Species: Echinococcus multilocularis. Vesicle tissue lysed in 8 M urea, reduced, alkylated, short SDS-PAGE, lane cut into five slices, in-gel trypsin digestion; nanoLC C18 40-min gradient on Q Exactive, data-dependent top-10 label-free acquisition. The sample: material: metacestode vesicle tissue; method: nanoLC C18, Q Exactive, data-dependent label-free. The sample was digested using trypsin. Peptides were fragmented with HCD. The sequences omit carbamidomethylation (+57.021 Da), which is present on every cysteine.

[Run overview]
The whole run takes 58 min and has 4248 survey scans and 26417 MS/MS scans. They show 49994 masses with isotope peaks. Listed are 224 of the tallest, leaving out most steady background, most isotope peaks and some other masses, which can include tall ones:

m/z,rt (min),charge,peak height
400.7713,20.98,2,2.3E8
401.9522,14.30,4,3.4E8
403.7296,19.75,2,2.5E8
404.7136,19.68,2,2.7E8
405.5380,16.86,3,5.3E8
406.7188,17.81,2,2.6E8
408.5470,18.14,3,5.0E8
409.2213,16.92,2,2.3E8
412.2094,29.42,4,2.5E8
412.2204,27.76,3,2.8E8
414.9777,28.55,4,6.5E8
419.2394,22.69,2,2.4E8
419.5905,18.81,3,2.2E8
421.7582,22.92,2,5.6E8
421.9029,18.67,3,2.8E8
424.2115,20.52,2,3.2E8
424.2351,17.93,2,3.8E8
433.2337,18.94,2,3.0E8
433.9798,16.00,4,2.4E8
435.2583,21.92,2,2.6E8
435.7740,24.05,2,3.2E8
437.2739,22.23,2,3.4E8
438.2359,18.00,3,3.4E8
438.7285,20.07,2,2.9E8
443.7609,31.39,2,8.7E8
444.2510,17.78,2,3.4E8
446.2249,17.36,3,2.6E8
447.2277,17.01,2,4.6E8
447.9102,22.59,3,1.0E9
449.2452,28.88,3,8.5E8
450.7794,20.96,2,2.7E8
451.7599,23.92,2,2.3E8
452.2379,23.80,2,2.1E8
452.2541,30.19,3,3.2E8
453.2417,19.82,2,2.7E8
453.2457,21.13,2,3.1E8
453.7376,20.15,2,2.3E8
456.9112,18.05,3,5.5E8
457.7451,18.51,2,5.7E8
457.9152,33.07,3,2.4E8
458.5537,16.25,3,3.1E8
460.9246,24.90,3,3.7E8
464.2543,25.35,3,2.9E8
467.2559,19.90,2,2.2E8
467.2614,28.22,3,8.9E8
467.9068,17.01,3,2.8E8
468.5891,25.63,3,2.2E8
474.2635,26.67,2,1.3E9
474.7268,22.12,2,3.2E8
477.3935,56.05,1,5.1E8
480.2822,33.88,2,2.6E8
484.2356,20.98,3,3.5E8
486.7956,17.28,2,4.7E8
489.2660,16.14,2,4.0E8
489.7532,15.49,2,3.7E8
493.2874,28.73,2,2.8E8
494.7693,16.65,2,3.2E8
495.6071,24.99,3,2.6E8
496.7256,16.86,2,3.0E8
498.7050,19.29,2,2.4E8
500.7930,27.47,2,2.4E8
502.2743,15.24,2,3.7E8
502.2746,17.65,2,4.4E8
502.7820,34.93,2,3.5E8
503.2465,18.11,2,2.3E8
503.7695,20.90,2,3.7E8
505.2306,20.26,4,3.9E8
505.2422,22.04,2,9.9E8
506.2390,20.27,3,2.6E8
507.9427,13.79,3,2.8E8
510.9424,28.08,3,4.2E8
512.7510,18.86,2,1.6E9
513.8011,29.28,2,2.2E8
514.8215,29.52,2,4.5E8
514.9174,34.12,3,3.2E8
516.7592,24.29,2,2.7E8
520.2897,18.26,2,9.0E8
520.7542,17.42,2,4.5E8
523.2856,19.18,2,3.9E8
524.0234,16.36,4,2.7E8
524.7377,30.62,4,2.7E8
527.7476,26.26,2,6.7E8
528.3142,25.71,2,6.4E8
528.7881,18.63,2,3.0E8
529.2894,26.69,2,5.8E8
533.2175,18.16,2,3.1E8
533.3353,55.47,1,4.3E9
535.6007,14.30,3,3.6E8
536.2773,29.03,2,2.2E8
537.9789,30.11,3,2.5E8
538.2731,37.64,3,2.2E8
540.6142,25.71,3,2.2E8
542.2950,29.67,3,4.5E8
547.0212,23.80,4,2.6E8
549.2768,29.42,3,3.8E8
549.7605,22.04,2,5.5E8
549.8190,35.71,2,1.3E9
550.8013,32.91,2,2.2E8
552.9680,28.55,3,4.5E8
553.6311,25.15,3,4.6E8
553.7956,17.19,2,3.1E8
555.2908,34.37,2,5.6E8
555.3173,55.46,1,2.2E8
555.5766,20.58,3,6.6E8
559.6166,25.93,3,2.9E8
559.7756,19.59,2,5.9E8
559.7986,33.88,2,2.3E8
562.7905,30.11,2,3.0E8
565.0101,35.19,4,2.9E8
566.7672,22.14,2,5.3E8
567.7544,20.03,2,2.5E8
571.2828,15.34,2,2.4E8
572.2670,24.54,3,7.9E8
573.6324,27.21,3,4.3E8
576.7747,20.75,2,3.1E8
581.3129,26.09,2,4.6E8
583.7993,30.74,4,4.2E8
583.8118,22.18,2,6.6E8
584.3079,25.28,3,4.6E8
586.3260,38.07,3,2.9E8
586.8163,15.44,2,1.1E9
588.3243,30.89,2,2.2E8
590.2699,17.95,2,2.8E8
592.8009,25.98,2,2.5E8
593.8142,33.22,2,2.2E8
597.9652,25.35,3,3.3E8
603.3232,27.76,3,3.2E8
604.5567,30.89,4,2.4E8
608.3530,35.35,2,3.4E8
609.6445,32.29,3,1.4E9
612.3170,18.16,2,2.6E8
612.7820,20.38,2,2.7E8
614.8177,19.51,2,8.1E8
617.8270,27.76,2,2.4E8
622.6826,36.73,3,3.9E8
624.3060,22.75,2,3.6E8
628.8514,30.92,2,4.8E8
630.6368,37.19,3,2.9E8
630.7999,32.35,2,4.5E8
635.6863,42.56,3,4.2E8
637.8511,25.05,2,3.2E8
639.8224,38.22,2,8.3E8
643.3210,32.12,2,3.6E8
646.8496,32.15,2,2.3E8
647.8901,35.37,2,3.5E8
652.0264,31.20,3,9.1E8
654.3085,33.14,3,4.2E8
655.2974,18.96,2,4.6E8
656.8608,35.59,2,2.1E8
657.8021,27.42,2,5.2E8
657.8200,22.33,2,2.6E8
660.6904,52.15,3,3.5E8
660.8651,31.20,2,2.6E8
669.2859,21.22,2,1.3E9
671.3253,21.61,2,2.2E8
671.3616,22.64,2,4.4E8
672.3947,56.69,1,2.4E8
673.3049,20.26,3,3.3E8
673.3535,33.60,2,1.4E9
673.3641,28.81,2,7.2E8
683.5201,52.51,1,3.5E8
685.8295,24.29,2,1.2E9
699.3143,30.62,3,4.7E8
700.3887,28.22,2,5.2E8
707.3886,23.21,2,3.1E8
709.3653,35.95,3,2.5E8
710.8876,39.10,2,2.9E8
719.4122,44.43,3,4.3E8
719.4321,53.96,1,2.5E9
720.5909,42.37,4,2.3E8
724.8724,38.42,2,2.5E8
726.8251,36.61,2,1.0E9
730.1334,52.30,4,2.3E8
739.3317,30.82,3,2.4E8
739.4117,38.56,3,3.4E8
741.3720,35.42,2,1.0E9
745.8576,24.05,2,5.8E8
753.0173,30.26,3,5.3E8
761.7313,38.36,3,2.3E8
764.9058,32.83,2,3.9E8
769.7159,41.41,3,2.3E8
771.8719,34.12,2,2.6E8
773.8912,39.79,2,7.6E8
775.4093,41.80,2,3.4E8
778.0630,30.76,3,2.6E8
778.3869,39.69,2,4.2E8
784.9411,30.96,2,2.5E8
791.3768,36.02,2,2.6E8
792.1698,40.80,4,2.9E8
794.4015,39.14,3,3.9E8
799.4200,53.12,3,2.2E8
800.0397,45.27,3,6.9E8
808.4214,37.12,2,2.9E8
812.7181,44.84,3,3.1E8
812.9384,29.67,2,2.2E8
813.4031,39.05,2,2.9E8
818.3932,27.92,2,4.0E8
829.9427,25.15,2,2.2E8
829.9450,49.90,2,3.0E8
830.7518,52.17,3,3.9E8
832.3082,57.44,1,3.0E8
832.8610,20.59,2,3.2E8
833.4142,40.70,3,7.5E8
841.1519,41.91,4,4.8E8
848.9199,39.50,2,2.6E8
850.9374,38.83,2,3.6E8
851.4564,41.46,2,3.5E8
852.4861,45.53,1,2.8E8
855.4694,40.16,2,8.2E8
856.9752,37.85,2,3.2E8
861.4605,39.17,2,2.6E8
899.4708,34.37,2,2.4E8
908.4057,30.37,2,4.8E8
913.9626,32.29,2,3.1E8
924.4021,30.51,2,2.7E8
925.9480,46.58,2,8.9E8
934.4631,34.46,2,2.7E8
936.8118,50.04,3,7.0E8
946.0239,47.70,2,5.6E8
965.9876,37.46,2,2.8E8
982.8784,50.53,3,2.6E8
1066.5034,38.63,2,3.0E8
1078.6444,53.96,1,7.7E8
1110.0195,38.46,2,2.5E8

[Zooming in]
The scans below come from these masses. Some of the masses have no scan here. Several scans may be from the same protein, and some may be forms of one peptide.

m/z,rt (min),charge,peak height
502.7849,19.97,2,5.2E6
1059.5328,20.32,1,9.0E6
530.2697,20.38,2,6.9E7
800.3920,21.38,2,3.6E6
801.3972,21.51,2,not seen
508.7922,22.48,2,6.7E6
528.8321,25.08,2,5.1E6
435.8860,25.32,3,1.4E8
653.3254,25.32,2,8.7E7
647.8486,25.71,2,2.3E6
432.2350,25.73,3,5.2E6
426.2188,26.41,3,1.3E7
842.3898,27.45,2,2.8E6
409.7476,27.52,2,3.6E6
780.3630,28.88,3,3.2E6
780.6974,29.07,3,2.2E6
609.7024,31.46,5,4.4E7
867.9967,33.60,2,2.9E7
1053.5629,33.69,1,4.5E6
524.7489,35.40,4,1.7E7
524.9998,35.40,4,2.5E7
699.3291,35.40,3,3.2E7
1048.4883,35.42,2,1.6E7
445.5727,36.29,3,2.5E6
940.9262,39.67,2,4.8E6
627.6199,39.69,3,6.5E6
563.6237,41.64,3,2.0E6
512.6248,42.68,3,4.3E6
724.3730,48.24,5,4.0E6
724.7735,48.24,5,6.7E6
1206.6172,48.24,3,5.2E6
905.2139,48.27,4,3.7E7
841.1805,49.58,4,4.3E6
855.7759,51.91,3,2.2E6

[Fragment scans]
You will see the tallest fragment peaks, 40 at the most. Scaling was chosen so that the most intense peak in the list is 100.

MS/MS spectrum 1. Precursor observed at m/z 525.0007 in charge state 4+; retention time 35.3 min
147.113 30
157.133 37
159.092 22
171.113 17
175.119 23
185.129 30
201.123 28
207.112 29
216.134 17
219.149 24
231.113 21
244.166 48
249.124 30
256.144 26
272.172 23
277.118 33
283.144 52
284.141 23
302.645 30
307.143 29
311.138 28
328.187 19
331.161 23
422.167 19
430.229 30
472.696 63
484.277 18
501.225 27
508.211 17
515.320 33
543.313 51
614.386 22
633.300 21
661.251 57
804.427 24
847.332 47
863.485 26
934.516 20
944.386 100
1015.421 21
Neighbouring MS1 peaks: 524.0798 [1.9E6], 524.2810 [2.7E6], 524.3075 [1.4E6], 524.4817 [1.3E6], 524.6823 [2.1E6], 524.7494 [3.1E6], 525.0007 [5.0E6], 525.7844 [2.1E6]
Marked peaks: y1 +K (147.113); y2 +C (307.143); y4 +GH (501.225); y5 +C (661.251); y6 +W (847.332); y7 +P (944.386); y7^2 (472.696); y8 +A (1015.421); y8^2 (508.211); b2 +SK (216.134); b3 +D (331.161); b4 +V (430.229); b5 +L (543.313); a5 (515.320); internal EF-CO (249.124); internal PW-CO (256.144); internal EF (277.118); internal FY-CO (283.144); internal PW (284.141); internal FY (311.138); internal DVL (328.187); immonium W (159.092)
Best match: SKDVLVEFYAPWCGHCK via the M+1 peak - 99%

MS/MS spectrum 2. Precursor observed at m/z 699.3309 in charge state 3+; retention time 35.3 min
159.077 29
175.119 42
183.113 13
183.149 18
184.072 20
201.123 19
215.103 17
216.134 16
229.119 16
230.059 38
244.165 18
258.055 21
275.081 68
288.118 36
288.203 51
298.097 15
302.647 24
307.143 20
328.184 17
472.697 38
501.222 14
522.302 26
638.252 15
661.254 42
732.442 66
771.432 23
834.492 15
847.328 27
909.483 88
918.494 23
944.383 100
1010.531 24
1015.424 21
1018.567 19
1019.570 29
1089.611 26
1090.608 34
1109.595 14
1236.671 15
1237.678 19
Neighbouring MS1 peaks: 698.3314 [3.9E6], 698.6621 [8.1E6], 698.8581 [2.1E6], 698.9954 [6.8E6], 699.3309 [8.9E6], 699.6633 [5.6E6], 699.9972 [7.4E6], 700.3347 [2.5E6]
Marked peaks: y2 +CK (307.143); y4 +GH (501.222); y5 +C (661.254); y6 +W (847.328); y7 +P (944.383); y7^2 (472.697); y8 +A (1015.424); b2 +SK (216.134); b7 (771.432); b8 +F (918.494); internal DVL (328.184); internal PWCGH (638.252)
Best match: SKDVLVEFYAPWCGHCK - 99%
Apparently also in the isolation window: CNIGDCHFAGQTPISFIR (3+), giving y1 (175.119); b2 (275.081); y2 (288.203); y4 (522.302); y6 (732.442); y9 (1018.567); y10 (1089.611); y11 (1236.671)

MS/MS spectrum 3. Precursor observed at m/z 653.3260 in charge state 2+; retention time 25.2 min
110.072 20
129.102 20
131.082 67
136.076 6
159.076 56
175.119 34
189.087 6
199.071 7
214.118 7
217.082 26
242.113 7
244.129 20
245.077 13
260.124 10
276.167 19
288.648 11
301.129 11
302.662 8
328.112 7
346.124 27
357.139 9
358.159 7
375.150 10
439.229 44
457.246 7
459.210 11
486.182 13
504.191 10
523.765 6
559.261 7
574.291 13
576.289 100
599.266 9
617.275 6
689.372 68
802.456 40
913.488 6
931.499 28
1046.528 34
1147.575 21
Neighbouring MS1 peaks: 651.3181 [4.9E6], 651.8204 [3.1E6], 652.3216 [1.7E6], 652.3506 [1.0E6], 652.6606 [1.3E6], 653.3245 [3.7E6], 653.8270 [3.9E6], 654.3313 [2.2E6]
Marked peaks: y1 +R (175.119); y2 +T (276.167); y3 +Y (439.229); y4 +H (576.289); y5 +I (689.372); y6 +L (802.456); y7 +E (931.499); y8 +D (1046.528); y8^2 (523.765); y9 +T (1147.575); y9^2 (574.291); b2 +SA (159.076); b3 +T (260.124); b4 +D (375.150); b5 +E (504.191); b6 +L (617.275); y4-NH3 (559.261); y7-H2O (913.488); y7-H2O^2 (457.246); b3-H2O (242.113); b4-H2O (357.139); b5-H2O (486.182); b6-H2O (599.266); a2 (131.082); internal TD-CO (189.087); internal TD-H2O (199.071); internal TD (217.082); internal DE (245.077); internal HY (301.129); internal TDE-H2O (328.112); internal TDE (346.124); internal DEL (358.159); internal TDEL (459.210); immonium H (110.072); immonium Y (136.076)
Best match: SATDELIHYTR - 99%

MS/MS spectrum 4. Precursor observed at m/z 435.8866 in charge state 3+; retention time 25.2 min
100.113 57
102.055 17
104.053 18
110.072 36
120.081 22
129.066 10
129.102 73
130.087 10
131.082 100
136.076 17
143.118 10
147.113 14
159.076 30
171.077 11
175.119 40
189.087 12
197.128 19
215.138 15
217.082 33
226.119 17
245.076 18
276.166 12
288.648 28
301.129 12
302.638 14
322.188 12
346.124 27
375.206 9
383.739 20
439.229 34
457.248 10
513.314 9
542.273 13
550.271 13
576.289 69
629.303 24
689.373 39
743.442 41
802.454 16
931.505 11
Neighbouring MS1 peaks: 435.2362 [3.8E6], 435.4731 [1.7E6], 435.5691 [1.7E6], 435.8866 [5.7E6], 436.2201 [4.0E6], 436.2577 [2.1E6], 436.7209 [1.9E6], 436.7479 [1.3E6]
Same neutral mass as scan 3, at another charge and at about the same time. Recurring here: that scan's b2, y1, y2, y3, y4, y5, y6 and y7.
Marked peaks: y1 +R (175.119); y2 +T (276.166); y3 +Y (439.229); y4 +H (576.289); y4^2 (288.648); y5 +I (689.373); y6 +L (802.454); y7 +E (931.505); b2 +SA (159.076); y7-H2O^2 (457.248); a2 (131.082); internal TD-CO (189.087); internal TD (217.082); internal DE (245.076); internal HY (301.129); internal TDE (346.124); immonium E (102.055); immonium H (110.072); immonium Y (136.076)
Best match: SATDELIHYTR - 99%

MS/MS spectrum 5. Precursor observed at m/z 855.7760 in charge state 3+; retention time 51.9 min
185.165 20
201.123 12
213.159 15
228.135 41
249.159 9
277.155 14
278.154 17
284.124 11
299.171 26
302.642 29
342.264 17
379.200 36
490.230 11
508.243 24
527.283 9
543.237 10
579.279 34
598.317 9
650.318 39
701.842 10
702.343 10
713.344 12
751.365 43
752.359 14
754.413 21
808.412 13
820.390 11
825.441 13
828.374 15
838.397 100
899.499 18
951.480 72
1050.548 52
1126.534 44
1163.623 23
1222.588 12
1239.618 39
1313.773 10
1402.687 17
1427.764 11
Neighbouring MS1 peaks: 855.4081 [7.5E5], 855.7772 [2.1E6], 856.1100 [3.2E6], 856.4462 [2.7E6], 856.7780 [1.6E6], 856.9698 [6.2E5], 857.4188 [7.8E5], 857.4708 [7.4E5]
Marked peaks: y2 +MK (278.154); y3 +T (379.200); y4 +E (508.243); y5 +A (579.279); y6 +A (650.318); y7 +T (751.365); y8 +S (838.397); y9 +L (951.480); y10 +V (1050.548); y11 +I (1163.623); b2 +IN (228.135); b3 +A (299.171); b8 (754.413); b9 +A (825.441); b12 +ADD (1126.534); b13 +L (1239.618); b14 +Y (1402.687); y4-H2O (490.230); y8-H2O (820.390); b9-NH3 (808.412); b13-NH3 (1222.588); internal IV-CO (185.165); internal LS (201.123); internal IV (213.159); internal LY-CO (249.159); internal LY (277.155); internal PSTGLA (527.283)
Best match: INAPSTGLAADDLYIVLSTAAETMK - 99%

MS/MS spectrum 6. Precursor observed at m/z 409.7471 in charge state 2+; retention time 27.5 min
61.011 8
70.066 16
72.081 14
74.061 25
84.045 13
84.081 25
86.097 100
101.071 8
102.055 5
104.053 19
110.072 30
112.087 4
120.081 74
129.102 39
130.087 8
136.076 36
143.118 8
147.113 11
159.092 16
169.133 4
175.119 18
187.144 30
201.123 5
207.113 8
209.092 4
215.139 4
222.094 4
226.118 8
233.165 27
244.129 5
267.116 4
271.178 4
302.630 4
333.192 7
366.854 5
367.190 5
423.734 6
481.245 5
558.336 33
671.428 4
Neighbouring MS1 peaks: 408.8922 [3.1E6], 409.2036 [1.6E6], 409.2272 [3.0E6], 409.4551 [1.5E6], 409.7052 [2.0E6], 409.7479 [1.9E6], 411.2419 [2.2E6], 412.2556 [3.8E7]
Marked peaks: y1 +R (175.119); y6 (558.336); y7 +L (671.428); y2-NH3 (271.178); a2 (233.165); immonium V (72.081); immonium L/I (86.097); immonium R-NH3 (112.087); immonium F (120.081)
Best match: FLGGGVLR - 90%

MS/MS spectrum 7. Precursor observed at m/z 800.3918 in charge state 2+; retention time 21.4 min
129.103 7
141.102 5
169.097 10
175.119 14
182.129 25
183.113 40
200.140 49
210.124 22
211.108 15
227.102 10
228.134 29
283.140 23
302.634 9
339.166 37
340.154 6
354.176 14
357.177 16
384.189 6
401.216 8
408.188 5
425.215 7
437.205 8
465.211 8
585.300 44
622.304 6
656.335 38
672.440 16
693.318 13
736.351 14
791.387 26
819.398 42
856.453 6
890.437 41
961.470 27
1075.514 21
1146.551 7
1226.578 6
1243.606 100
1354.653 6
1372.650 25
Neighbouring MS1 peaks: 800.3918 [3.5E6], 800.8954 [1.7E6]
Marked peaks: y1 +R (175.119); y3 +PE (401.216); y5 +PS (585.300); y6 +A (656.335); y7 +Y (819.398); y8 +A (890.437); y9 +A (961.470); y10 +N (1075.514); y11 +A (1146.551); y12 +P (1243.606); y12^2 (622.304); y13 +E (1372.650); b2 +QV (228.134); b3 +E (357.177); y3-NH3 (384.189); y12-NH3 (1226.578); b2-H2O (210.124); b2-NH3 (211.108); b3-H2O (339.166); b3-NH3 (340.154); b4-NH3 (437.205); b7-NH3 (693.318); a2 (200.140); precursor-H2O^2 (791.387); internal PA-CO (141.102); internal PA (169.097); internal EP (227.102); internal PAN (283.140); internal PANA (354.176); internal PANAA (425.215)
Best match: QVEPANAAYAPSPER - 99%

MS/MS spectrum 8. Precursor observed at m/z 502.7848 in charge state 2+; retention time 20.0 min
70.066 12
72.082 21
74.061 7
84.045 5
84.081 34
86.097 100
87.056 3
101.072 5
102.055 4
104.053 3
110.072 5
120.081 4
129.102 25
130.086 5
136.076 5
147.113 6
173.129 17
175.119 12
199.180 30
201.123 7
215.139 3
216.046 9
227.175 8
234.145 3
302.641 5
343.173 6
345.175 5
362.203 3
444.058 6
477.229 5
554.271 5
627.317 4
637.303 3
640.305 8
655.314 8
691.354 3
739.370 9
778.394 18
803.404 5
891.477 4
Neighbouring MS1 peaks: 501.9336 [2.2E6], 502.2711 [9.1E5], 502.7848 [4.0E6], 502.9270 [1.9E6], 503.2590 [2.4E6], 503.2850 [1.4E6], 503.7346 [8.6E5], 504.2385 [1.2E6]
Marked peaks: y1 +K (147.113); y2 +S (234.145); y3 +Q (362.203); y4 +D (477.229); y7 +STL (778.394); y8 +L (891.477); b2 +IL (227.175); y1-H2O (129.102); y1-NH3 (130.086); y3-NH3 (345.175); a2 (199.180); internal LS-CO (173.129); internal LS (201.123); internal TL (215.139); immonium T (74.061); immonium Q-NH3 (84.045); immonium K-NH3 (84.081); immonium L/I (86.097); immonium Q (101.072)
Best match: ILSTLDQSK - 99%
Apparently also in the isolation window: RGEPNTIVTSYNR (3+), giving y1 (175.119); b3 (343.173); b5 (554.271); y5 (640.305); b6 (655.314); y6 (739.370)

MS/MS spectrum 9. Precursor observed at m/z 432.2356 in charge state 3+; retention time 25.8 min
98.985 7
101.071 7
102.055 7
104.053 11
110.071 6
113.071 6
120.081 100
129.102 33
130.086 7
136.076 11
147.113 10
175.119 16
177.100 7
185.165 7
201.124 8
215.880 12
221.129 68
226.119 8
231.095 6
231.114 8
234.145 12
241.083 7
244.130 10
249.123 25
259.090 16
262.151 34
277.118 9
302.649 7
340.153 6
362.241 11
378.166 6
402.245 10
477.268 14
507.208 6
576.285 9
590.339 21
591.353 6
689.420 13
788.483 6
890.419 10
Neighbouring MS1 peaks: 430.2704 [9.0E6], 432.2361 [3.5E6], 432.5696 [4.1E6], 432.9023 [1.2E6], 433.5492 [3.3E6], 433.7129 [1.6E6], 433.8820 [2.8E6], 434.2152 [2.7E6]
Marked peaks: y1 +K (147.113); y2 +S (234.145); y3 +K (362.241); y4 +D (477.268); y6 +VL (689.420); y7 +V (788.483); b2 +TF (249.123); b3 +E (378.166); b4 +E (507.208); y1-H2O (129.102); y1-NH3 (130.086); b2-H2O (231.114); a2 (221.129); internal EE-CO (231.095); internal EE-H2O (241.083); internal DK (244.130); internal EE (259.090); internal FE (277.118); immonium E (102.055); immonium F (120.081)
Best match: TFEEVVLDKSK - 99%

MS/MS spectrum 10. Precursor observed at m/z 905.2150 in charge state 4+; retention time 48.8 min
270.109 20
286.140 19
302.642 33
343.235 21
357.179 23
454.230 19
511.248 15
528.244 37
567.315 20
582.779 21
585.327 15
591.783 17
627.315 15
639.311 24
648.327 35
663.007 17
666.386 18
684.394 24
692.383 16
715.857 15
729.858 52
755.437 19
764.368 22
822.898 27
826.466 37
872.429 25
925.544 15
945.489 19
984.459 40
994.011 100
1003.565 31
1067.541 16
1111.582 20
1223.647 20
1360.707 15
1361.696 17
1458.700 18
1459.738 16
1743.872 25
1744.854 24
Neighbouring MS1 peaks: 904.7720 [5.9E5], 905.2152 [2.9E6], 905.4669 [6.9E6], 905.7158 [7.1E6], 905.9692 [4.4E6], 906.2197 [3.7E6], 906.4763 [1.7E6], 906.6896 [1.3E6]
Marked peaks: y3 +VPK (343.235); y5 +YW (692.383); y8 +PTI (1003.565); y10 +GY (1223.647); y11 +H (1360.707); y16^2 (945.489); y17^2 +P (994.011); y17^3 (663.007); y18^2 +F (1067.541); b5 (585.327); b6 +V (684.394); b7 +A (755.437); b8 +A (826.466); b9 +V (925.544); b11 +DA (1111.582); b25^3 (872.429); y27-H2O^2 (1458.700); b4-H2O (454.230); b5-H2O (567.315); b6-H2O (666.386); internal AVD (286.140); internal AAVD (357.179); internal PPAFD (528.244); internal PPAFDV (627.315)
Best match: EKDVIVAAVDATANSFPPAFDVHGYPTIYWVPK - 90%

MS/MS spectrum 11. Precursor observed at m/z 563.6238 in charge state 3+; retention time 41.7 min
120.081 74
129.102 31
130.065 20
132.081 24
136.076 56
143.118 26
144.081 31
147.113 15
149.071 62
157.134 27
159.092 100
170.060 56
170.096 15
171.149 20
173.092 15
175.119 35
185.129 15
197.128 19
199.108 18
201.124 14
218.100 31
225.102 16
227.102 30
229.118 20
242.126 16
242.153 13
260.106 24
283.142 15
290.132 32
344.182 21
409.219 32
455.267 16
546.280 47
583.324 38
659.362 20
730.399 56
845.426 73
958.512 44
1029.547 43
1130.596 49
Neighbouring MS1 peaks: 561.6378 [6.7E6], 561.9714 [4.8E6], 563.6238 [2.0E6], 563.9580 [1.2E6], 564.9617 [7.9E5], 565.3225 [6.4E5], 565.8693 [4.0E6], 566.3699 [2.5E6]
Marked peaks: y1 +R (175.119); y3 +FS (409.219); y4 +H (546.280); y5 +L (659.362); y6 +A (730.399); y7 +D (845.426); y8 +I (958.512); y9 +A (1029.547); y10 +T (1130.596); a2 (290.132); internal AI-CO (157.134); internal TA (173.092); internal AI (185.129); internal ID-CO (201.124); internal ID (229.118); internal MGA (260.106); immonium F (120.081); immonium W (159.092)
Best match: WMGAITAIDALHFSR - 99%

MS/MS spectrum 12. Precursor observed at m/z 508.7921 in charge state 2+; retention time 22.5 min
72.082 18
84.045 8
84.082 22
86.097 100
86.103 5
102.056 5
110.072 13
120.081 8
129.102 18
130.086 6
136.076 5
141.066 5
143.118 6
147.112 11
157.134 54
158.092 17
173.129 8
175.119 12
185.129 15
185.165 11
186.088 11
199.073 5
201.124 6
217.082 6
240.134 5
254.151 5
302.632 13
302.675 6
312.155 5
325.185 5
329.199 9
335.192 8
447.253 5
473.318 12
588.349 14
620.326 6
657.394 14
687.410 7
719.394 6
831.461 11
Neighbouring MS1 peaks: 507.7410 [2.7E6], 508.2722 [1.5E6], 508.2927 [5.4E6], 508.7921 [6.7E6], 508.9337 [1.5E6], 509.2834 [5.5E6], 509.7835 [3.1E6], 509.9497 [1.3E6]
Marked peaks: y1 +K (147.112); y4 +NSV (447.253); y6 +PI (657.394); y6^2 (329.199); y8 +SS (831.461); b2 +AL (185.129); y1-H2O (129.102); y1-NH3 (130.086); b3-H2O (254.151); a2 (157.134); internal LS-CO (173.129); internal LS (201.124); internal PIN (325.185); immonium V (72.082); immonium K-NH3 (84.082); immonium L/I (86.097)
Best match: ALSSPINSVK via the M+1 peak - 55%

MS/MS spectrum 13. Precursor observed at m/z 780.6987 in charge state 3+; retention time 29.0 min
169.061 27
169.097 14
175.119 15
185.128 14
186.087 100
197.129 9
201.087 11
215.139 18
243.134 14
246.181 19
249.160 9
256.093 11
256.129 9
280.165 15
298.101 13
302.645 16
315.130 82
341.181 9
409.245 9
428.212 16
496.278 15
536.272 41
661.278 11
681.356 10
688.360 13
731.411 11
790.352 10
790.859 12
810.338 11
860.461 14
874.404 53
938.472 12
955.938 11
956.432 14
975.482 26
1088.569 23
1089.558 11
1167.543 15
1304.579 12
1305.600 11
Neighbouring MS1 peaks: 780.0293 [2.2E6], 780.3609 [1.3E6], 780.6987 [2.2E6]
Marked peaks: y2 +VK (246.181); y3 +Y (409.245); y4 +S (496.278); y6 +NA (681.356); y6^2 (341.181); y8 +AW (938.472); y10 +ND (1167.543); y14^2 (790.352); y16^2 +PA (874.404); y17^2 +Y (955.938); b2 +NA (186.087); b3 +E (315.130); b4 +L (428.212); b2-NH3 (169.061); b3-NH3 (298.101); internal PA (169.097); internal AE (201.087); internal EL-CO (215.139); internal EL (243.134); internal PAS (256.129); y14^2+i (790.859); y17^2+i (956.432)
Best match: NAELYPASSTHNDAWNASYVK via the M+2 peak - 99%

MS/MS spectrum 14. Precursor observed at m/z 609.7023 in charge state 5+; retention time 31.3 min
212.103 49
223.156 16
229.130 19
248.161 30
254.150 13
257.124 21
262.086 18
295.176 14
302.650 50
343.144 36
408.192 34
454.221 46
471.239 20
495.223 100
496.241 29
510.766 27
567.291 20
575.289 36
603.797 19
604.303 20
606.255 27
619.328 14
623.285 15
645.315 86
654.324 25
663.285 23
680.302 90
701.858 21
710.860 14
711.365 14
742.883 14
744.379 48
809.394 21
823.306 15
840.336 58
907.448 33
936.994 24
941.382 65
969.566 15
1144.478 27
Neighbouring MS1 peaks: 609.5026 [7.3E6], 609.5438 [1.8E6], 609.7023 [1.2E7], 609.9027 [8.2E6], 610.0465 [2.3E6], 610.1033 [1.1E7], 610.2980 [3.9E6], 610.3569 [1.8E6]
Marked peaks: -
Best match: unknown

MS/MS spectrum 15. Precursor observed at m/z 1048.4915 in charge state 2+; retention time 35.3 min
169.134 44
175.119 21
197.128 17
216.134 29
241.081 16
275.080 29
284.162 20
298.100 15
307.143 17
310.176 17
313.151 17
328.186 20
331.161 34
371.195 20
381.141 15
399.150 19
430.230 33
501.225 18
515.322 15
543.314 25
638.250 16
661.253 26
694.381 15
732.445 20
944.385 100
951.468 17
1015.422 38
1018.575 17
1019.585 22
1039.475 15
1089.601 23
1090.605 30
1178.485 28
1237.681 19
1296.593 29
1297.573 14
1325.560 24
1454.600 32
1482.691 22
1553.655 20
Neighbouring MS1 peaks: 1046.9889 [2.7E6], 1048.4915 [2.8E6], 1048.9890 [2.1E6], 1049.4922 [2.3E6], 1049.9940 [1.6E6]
Same neutral mass as scan 2, in a different charge state and at about the same time. The peaks in common include scan 2's b2, y2, y4, y5, y7 and y8.
Marked peaks: y2 +CK (307.143); y4 +GH (501.225); y5 +C (661.253); y7 +PW (944.385); y8 +A (1015.422); y9 +Y (1178.485); y10 +F (1325.560); y11 +E (1454.600); y12 +V (1553.655); b2 +SK (216.134); b3 +D (331.161); b4 +V (430.230); b5 +L (543.314); b3-H2O (313.151); a5 (515.322); precursor-H2O^2 (1039.475); internal DVL (328.186); internal PWCGH (638.250)
Best match: SKDVLVEFYAPWCGHCK - 99%

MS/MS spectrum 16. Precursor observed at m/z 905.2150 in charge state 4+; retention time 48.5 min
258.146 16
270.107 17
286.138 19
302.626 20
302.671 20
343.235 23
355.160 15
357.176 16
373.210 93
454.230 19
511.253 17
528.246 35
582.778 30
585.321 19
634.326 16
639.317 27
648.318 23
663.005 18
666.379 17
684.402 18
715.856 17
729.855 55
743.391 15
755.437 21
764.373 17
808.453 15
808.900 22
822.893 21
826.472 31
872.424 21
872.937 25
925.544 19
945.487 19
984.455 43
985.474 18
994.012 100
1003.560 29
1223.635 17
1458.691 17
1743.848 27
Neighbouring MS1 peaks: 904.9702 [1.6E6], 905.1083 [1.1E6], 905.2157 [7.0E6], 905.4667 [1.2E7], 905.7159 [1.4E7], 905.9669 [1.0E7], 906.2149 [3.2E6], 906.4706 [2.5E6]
Same precursor as scan 10 and at about the same time. Recurring here: that scan's b9, b25^3, y3, y8, y10, y16^2, y17^2 and y17^3.
Marked peaks: y3 +VPK (343.235); y8 (1003.560); y10 +GY (1223.635); y16^2 (945.487); y17^2 +P (994.012); y17^3 (663.005); b2 +EK (258.146); b5 +DVI (585.321); b6 +V (684.402); b7 +A (755.437); b8 +A (826.472); b9 +V (925.544); b25^3 (872.424); b3-H2O (355.160); b4-H2O (454.230); b6-H2O (666.379); b8-H2O (808.453); internal AVD (286.138); internal AAVD (357.176); internal PPAFD (528.246)
Best match: EKDVIVAAVDATANSFPPAFDVHGYPTIYWVPK - 90%

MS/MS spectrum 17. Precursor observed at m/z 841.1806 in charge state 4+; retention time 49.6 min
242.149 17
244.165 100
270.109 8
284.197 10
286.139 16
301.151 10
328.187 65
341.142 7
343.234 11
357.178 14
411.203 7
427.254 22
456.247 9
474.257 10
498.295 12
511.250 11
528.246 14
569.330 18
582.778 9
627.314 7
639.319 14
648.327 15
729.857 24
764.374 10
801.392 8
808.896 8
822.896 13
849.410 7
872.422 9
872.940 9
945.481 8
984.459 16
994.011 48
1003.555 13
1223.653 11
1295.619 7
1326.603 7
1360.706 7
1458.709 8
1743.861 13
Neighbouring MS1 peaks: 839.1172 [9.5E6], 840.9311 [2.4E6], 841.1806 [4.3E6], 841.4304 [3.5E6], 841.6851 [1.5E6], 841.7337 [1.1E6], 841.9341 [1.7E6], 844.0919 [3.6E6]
Marked peaks: y2 +PK (244.165); y3 +V (343.234); y8 (1003.555); y10 +GY (1223.653); y11 +H (1360.706); y16^2 (945.481); y17^2 +P (994.011); b3 +DVI (328.187); b4 +V (427.254); b5 +A (498.295); b6 +A (569.330); y27-H2O^2 (1458.709); internal VAA (242.149); internal IVA (284.197); internal AVD (286.139); internal AAVD (357.178); internal PPAFD (528.246); internal PPAFDV (627.314)
Best match: DVIVAAVDATANSFPPAFDVHGYPTIYWVPK via the M+1 peak - 90%

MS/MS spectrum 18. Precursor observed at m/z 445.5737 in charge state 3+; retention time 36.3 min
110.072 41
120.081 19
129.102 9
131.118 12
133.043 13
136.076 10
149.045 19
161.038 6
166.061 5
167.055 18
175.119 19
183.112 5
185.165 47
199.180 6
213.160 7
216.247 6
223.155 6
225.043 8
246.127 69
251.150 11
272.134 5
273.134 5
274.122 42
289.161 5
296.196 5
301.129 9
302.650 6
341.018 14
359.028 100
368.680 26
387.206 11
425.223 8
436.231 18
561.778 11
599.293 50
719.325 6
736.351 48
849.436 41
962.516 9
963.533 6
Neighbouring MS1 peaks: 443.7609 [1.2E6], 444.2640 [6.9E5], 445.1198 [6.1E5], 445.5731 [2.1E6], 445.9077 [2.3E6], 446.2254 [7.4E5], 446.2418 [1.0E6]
Marked peaks: y1 +R (175.119); y2 +N (289.161); y3 +F (436.231); y4 +Y (599.293); y5 +H (736.351); y5^2 (368.680); y6 +L (849.436); y6^2 (425.223); y7 +I (962.516); y8^2 +C (561.778); b2 +VL (213.160); y2-NH3 (272.134); y5-NH3 (719.325); a2 (185.165); internal LH-CO (223.155); internal LC-CO (246.127); internal LH (251.150); internal HY-CO (273.134); internal LC (274.122); internal HY (301.129); internal LCI (387.206); immonium H (110.072); immonium F (120.081); immonium C(cam) (133.043); immonium Y (136.076)
Best match: VLCILHYFNR - 99%

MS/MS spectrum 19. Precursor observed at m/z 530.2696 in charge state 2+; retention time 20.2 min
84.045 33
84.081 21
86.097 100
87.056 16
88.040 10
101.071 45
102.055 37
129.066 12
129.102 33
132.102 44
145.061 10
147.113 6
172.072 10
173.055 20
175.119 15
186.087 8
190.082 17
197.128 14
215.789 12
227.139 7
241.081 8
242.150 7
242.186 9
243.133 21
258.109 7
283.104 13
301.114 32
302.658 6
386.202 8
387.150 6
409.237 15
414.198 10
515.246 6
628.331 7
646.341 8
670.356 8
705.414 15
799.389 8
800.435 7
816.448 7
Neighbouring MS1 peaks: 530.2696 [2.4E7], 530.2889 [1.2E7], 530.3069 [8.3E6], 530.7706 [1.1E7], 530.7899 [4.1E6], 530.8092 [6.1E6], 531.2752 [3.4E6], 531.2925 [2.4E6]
Marked peaks: y1 +L (132.102); y5 (646.341); b2 +DG (173.055); b3 +Q (301.114); b4 +L (414.198); b6 +KQ (670.356); b7 +E (799.389); y2-H2O (243.133); y5-H2O (628.331); b3-H2O (283.104); a1 (88.040); a2 (145.061); a4 (386.202); internal GQ (186.087); internal QL (242.150); internal LK (242.186); internal QE (258.109); internal QEE (387.150); internal KQEE (515.246); immonium E-H2O (84.045); immonium K-NH3 (84.081); immonium L/I (86.097); immonium Q (101.071); immonium E (102.055)
Best match: DGQLKQEEL - 99%

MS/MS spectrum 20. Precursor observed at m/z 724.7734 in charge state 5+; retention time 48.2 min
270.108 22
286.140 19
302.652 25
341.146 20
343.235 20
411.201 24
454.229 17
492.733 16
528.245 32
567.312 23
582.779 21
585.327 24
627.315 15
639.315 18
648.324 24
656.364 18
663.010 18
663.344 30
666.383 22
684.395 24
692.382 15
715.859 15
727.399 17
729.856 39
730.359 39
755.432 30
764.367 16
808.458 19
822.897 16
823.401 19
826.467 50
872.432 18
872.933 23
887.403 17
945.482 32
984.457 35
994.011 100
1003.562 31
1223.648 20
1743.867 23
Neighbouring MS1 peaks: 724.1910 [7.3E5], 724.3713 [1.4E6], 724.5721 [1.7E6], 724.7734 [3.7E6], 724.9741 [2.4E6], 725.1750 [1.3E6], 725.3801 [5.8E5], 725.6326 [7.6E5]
Marked peaks: y3 +VPK (343.235); y5 +YW (692.382); y8 +PTI (1003.562); y10 +GY (1223.648); y16^2 (945.482); y17^2 +P (994.011); y17^3 (663.010); b5 (585.327); b6 +V (684.395); b7 +A (755.432); b8 +A (826.467); b25^3 (872.432); b4-H2O (454.229); b5-H2O (567.312); b6-H2O (666.383); b8-H2O (808.458); internal AVD (286.140); internal PPAFD (528.245); internal PPAFDV (627.315); y17^3+i (663.344)
Best match: EKDVIVAAVDATANSFPPAFDVHGYPTIYWVPK via the M+2 peak - 85%

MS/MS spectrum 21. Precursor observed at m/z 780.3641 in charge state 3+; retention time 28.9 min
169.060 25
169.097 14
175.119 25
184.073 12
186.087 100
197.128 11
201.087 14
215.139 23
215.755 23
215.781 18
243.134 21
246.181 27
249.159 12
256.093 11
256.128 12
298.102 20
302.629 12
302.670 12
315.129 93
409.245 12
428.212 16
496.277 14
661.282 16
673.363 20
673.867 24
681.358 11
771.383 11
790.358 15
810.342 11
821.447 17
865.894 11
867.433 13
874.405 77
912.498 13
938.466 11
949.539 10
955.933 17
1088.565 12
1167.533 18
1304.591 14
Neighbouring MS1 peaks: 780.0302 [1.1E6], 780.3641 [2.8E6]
Marked peaks: y2 +VK (246.181); y3 +Y (409.245); y4 +S (496.277); y6 +NA (681.358); y7 +W (867.433); y8 +A (938.466); y10 +ND (1167.533); y11 +H (1304.591); y14^2 +SST (790.358); y16^2 +PA (874.405); y17^2 +Y (955.933); b2 +NA (186.087); b3 +E (315.129); b4 +L (428.212); y16-NH3^2 (865.894); b2-NH3 (169.060); b3-NH3 (298.102); internal PA (169.097); internal AE (201.087); internal EL-CO (215.139); internal EL (243.134); internal PAS (256.128)
Best match: NAELYPASSTHNDAWNASYVK via the M+1 peak - 99%

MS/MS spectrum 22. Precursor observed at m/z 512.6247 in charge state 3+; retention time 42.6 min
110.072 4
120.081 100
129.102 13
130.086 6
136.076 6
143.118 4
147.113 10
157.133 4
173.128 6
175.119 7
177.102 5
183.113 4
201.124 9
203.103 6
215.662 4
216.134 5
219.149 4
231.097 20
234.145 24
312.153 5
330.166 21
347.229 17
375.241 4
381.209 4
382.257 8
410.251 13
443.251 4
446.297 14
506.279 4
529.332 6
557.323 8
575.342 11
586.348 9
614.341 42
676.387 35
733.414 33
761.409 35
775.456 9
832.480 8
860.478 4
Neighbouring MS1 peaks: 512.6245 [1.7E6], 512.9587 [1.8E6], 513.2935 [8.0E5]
Marked peaks: y1 +K (147.113); y2 +S (234.145); y3 +L (347.229); y4 +V (446.297); y5 +E (575.342); y6 +T (676.387); y7 +V (775.456); b4 (410.251); b5 +F (557.323); b6 +G (614.341); b7 +F (761.409); b7^2 (381.209); b8 +V (860.478); y1-H2O (129.102); y1-NH3 (130.086); y2-H2O (216.134); a4 (382.257); a6 (586.348); a7 (733.414); a8 (832.480); internal VT-CO (173.128); internal VT-H2O (183.113); internal VT (201.124); internal TE-CO (203.103); internal TE (231.097); internal VTE-H2O (312.153); internal VTE (330.166); internal TEVL (443.251); immonium F (120.081)
Best match: RPGVFGFVTEVLSK - 99%

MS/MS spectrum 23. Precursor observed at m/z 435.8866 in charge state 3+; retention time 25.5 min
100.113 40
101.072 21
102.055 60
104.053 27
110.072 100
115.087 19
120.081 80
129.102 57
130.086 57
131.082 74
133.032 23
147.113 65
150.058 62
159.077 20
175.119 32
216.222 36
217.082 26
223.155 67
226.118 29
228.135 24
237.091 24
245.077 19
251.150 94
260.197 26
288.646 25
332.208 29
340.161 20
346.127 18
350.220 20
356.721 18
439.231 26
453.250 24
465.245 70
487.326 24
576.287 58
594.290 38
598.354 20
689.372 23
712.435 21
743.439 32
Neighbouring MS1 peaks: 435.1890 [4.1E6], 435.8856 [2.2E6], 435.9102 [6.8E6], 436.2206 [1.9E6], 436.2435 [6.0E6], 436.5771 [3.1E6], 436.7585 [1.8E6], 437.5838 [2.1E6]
Same precursor as scan 4 and at about the same time. Shared peaks include scan 4's b2, y1, y3, y4, y4^2 and y5.
Marked peaks: y1 +R (175.119); y3 +YT (439.231); y4 +H (576.287); y4^2 (288.646); y5 +I (689.372); b2 +SA (159.077); a2 (131.082); internal TDE (346.127); immonium E (102.055); immonium H (110.072)
Best match: SATDELIHYTR - 99%
Apparently also in the isolation window: HLVDEPQNLIK (3+), giving y1 (147.113); b2 (251.150); y2 (260.197); b3 (350.220); b4 (465.245); y4 (487.326); b5 (594.290); y6 (712.435)

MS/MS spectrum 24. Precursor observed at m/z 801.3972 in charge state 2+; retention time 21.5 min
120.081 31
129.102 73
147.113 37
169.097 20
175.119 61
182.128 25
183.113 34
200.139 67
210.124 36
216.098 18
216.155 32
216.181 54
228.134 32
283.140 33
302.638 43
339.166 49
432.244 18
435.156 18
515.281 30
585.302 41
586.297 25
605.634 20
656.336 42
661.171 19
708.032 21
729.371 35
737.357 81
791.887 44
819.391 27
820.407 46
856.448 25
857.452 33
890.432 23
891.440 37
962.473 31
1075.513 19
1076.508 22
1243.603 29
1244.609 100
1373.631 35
Marked peaks: y1 +R (175.119); y5 (585.302); y6 +A (656.336); y7 +Y (819.391); y8 +A (890.432); y10 +NA (1075.513); y12 +PA (1243.603); b2 +QV (228.134); b2-H2O (210.124); b3-H2O (339.166); a2 (200.139); precursor-NH3^2 (791.887); internal PAN (283.140); y8+i (891.440); y10+i (1076.508); y12+i (1244.609)
Best match: QVEPANAAYAPSPER via the M+2 peak - 99%

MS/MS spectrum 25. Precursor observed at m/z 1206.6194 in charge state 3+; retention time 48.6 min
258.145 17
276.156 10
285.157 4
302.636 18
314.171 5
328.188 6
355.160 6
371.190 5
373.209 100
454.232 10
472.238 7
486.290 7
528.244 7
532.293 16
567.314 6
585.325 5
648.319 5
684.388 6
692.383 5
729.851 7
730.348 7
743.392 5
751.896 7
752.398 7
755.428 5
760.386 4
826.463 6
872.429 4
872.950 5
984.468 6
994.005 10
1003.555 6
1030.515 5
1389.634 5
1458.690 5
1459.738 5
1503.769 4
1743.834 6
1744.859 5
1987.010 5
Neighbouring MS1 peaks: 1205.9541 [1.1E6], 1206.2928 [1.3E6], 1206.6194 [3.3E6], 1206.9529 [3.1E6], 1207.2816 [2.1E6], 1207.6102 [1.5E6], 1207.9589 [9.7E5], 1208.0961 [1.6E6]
Same neutral mass as scan 10, in a different charge state and at about the same time. The peaks in common include that scan's b5, b6, b7, b8, y5, y8 and y17^2.
Marked peaks: y5 (692.383); y8 +PTI (1003.555); y17 (1987.010); y17^2 (994.005); b2 +EK (258.145); b4 +DV (472.238); b5 +I (585.325); b6 +V (684.388); b7 +A (755.428); b8 +A (826.463); b3-H2O (355.160); b4-H2O (454.232); b5-H2O (567.314); internal DVI (328.188); internal PPAFD (528.244)
Best match: EKDVIVAAVDATANSFPPAFDVHGYPTIYWVPK - 90%

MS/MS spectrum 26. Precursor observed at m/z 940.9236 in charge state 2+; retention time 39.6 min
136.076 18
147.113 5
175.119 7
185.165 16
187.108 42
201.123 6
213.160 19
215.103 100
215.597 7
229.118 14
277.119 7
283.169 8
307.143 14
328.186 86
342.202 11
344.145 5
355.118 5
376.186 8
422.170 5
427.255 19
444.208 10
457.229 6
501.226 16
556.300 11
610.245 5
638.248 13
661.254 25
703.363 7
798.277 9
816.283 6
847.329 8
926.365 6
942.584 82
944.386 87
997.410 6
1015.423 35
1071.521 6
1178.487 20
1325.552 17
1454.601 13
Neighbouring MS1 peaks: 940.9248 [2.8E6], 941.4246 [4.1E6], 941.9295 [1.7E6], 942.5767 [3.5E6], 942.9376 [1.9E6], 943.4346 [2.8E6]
Against scan 15, the neutral mass is about 215.14 Da lighter. Shared peaks include scan 15's y2, y4, y5, y7, y8, y9, y10 and y11. Shifted by that mass: that scan's b5 to 328.186 (b3 here).
Marked peaks: y1 +K (147.113); y2 +C (307.143); y3 +H (444.208); y4 +G (501.226); y5 +C (661.254); y6 +W (847.329); y7 +P (944.386); y8 +A (1015.423); y9 +Y (1178.487); y10 +F (1325.552); y11 +E (1454.601); b2 +DV (215.103); b3 +L (328.186); b4 +V (427.255); b5 +E (556.300); b6 +F (703.363); a2 (187.108); internal VL-CO (185.165); internal VE-CO (201.123); internal VL (213.160); internal VE (229.118); internal EF (277.119); internal LVE (342.202); internal CGH (355.118); internal VEF (376.186); internal PWCGH (638.248); internal PWCGHC (798.277); immonium Y (136.076)
Best match: DVLVEFYAPWCGHCK - 99%

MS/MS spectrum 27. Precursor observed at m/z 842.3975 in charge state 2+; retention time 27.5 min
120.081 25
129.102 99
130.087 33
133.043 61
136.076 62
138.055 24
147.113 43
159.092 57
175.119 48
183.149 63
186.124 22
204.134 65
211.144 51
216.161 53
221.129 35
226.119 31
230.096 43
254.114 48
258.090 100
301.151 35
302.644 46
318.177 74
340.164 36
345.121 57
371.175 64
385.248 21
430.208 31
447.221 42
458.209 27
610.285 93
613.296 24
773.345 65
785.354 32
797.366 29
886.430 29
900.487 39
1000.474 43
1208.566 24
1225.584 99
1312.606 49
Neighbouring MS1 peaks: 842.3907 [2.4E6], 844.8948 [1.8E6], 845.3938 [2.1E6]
Marked peaks: y1 +K (147.113); y2 +G (204.134); y3 +N (318.177); y4 +E (447.221); y5 +Y (610.285); y6 +Y (773.345); y7 +L (886.430); y8 +N (1000.474); y10 +PQ (1225.584); y10^2 (613.296); y11 +S (1312.606); y13^2 +PC (785.354); b2 +LP (211.144); b3 +C (371.175); b4 +S (458.209); b7 +PQN (797.366); y1-H2O (129.102); y1-NH3 (130.087); y2-H2O (186.124); y3-NH3 (301.151); y10-NH3 (1208.566); a2 (183.149); internal PQ (226.119); internal PC-CO (230.096); internal PC (258.090); internal PQN (340.164); internal PCS (345.121); immonium C(cam) (133.043); immonium Y (136.076)
Best match: LPCSPQNLYYENGK via the M+1 peak - 99%

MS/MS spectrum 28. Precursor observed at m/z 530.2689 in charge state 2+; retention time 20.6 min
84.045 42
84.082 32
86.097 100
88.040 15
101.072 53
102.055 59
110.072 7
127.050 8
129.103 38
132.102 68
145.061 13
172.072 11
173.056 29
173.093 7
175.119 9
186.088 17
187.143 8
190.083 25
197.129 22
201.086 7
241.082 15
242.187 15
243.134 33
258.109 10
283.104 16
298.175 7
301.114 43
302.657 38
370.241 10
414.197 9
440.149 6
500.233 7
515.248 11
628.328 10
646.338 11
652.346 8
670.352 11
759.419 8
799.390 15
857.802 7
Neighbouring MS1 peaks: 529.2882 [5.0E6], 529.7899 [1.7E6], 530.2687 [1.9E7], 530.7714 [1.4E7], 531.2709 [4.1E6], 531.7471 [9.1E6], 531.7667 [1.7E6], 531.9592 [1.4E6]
Same precursor as scan 19 and at about the same time. Recurring here: scan 19's b2, b3, b4, b6, b7, y1 and y5.
Marked peaks: y1 +L (132.102); y5 (646.338); y6 +L (759.419); b2 +DG (173.056); b3 +Q (301.114); b4 +L (414.197); b6 +KQ (670.352); b7 +E (799.390); y2-H2O (243.134); y4-H2O (500.233); y5-H2O (628.328); b3-H2O (283.104); b6-H2O (652.346); a1 (88.040); a2 (145.061); internal GQ (186.088); internal LK (242.187); internal QE (258.109); internal QLK (370.241); internal KQEE (515.248); immonium E-H2O (84.045); immonium K-NH3 (84.082); immonium L/I (86.097); immonium Q (101.072); immonium E (102.055)
Best match: DGQLKQEEL - 99%

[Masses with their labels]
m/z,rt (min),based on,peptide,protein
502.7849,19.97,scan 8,ILSTLDQSK,poly(ADP-ribose) glycohydrolase (A0A068Y597)
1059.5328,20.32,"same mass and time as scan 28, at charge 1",DGQLKQEEL,Protein disulfide-isomerase (A0A068YGS7)
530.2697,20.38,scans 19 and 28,DGQLKQEEL,Protein disulfide-isomerase (A0A068YGS7)
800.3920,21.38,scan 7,QVEPANAAYAPSPER,Citrate lyase subunit beta protein (A0A068Y3V7)
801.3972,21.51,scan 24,QVEPANAAYAPSPER via the M+2 peak,Citrate lyase subunit beta protein (A0A068Y3V7)
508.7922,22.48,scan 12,ALSSPINSVK via the M+1 peak (uncertain),"poly(ADP-ribose) glycohydrolase (A0A068Y597), if the peptide is right"
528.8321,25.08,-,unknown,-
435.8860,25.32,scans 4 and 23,SATDELIHYTR,Protein disulfide-isomerase (A0A068YGS7)
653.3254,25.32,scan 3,SATDELIHYTR,Protein disulfide-isomerase (A0A068YGS7)
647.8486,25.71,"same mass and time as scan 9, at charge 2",TFEEVVLDKSK,Protein disulfide-isomerase (A0A068YGS7)
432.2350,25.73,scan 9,TFEEVVLDKSK,Protein disulfide-isomerase (A0A068YGS7)
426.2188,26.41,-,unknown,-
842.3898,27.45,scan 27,LPCSPQNLYYENGK via the M+1 peak,poly(ADP-ribose) glycohydrolase (A0A068Y597)
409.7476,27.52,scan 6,FLGGGVLR,poly(ADP-ribose) glycohydrolase (A0A068Y597)
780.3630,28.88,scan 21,NAELYPASSTHNDAWNASYVK via the M+1 peak,poly(ADP-ribose) glycohydrolase (A0A068Y597)
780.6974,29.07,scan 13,NAELYPASSTHNDAWNASYVK via the M+2 peak,poly(ADP-ribose) glycohydrolase (A0A068Y597)
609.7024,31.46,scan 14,unknown,-
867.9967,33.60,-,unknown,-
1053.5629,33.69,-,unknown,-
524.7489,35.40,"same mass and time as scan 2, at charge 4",SKDVLVEFYAPWCGHCK,Protein disulfide-isomerase (A0A068YGS7)
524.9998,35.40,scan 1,SKDVLVEFYAPWCGHCK via the M+1 peak,Protein disulfide-isomerase (A0A068YGS7)
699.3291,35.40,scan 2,SKDVLVEFYAPWCGHCK,Protein disulfide-isomerase (A0A068YGS7)
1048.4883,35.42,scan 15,SKDVLVEFYAPWCGHCK,Protein disulfide-isomerase (A0A068YGS7)
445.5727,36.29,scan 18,VLCILHYFNR,poly(ADP-ribose) glycohydrolase (A0A068Y597)
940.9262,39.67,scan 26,DVLVEFYAPWCGHCK,Protein disulfide-isomerase (A0A068YGS7)
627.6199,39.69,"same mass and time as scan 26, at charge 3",DVLVEFYAPWCGHCK,Protein disulfide-isomerase (A0A068YGS7)
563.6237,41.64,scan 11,WMGAITAIDALHFSR,poly(ADP-ribose) glycohydrolase (A0A068Y597)
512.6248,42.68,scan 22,RPGVFGFVTEVLSK,poly(ADP-ribose) glycohydrolase (A0A068Y597)
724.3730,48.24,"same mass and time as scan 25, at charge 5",EKDVIVAAVDATANSFPPAFDVHGYPTIYWVPK,Protein disulfide-isomerase (A0A068YGS7)
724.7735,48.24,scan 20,EKDVIVAAVDATANSFPPAFDVHGYPTIYWVPK via the M+2 peak,Protein disulfide-isomerase (A0A068YGS7)
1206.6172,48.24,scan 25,EKDVIVAAVDATANSFPPAFDVHGYPTIYWVPK,Protein disulfide-isomerase (A0A068YGS7)
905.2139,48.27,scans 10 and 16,EKDVIVAAVDATANSFPPAFDVHGYPTIYWVPK,Protein disulfide-isomerase (A0A068YGS7)
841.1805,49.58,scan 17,DVIVAAVDATANSFPPAFDVHGYPTIYWVPK via the M+1 peak,Protein disulfide-isomerase (A0A068YGS7)
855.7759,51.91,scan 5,INAPSTGLAADDLYIVLSTAAETMK,Citrate lyase subunit beta protein (A0A068Y3V7)

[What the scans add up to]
- Scans 1, 2, 3, 4, 9, 10, 15, 16, 17, 19, 20, 23, 25, 26 and 28: 7 peptides of Protein disulfide-isomerase (EmuJ_001022300, A0A068YGS7). These scans cover residues 599-624, 640-672 and 697-716 of its 716 residues.
- Scans 5, 7 and 24: 2 peptides of Citrate lyase subunit beta protein (A0A068Y3V7). These scans cover residues 112-136 and 287-301 of its 418 residues.
- Scans 6, 8, 11, 13, 18, 21, 22 and 27: 7 peptides of poly(ADP-ribose) glycohydrolase (EmuJ_000459600, A0A068Y597). These scans cover residues 81-115, 258-267, 327-334, 406-420, 521-529 and 534-547 of its 552 residues. Scan 12 may belong here too.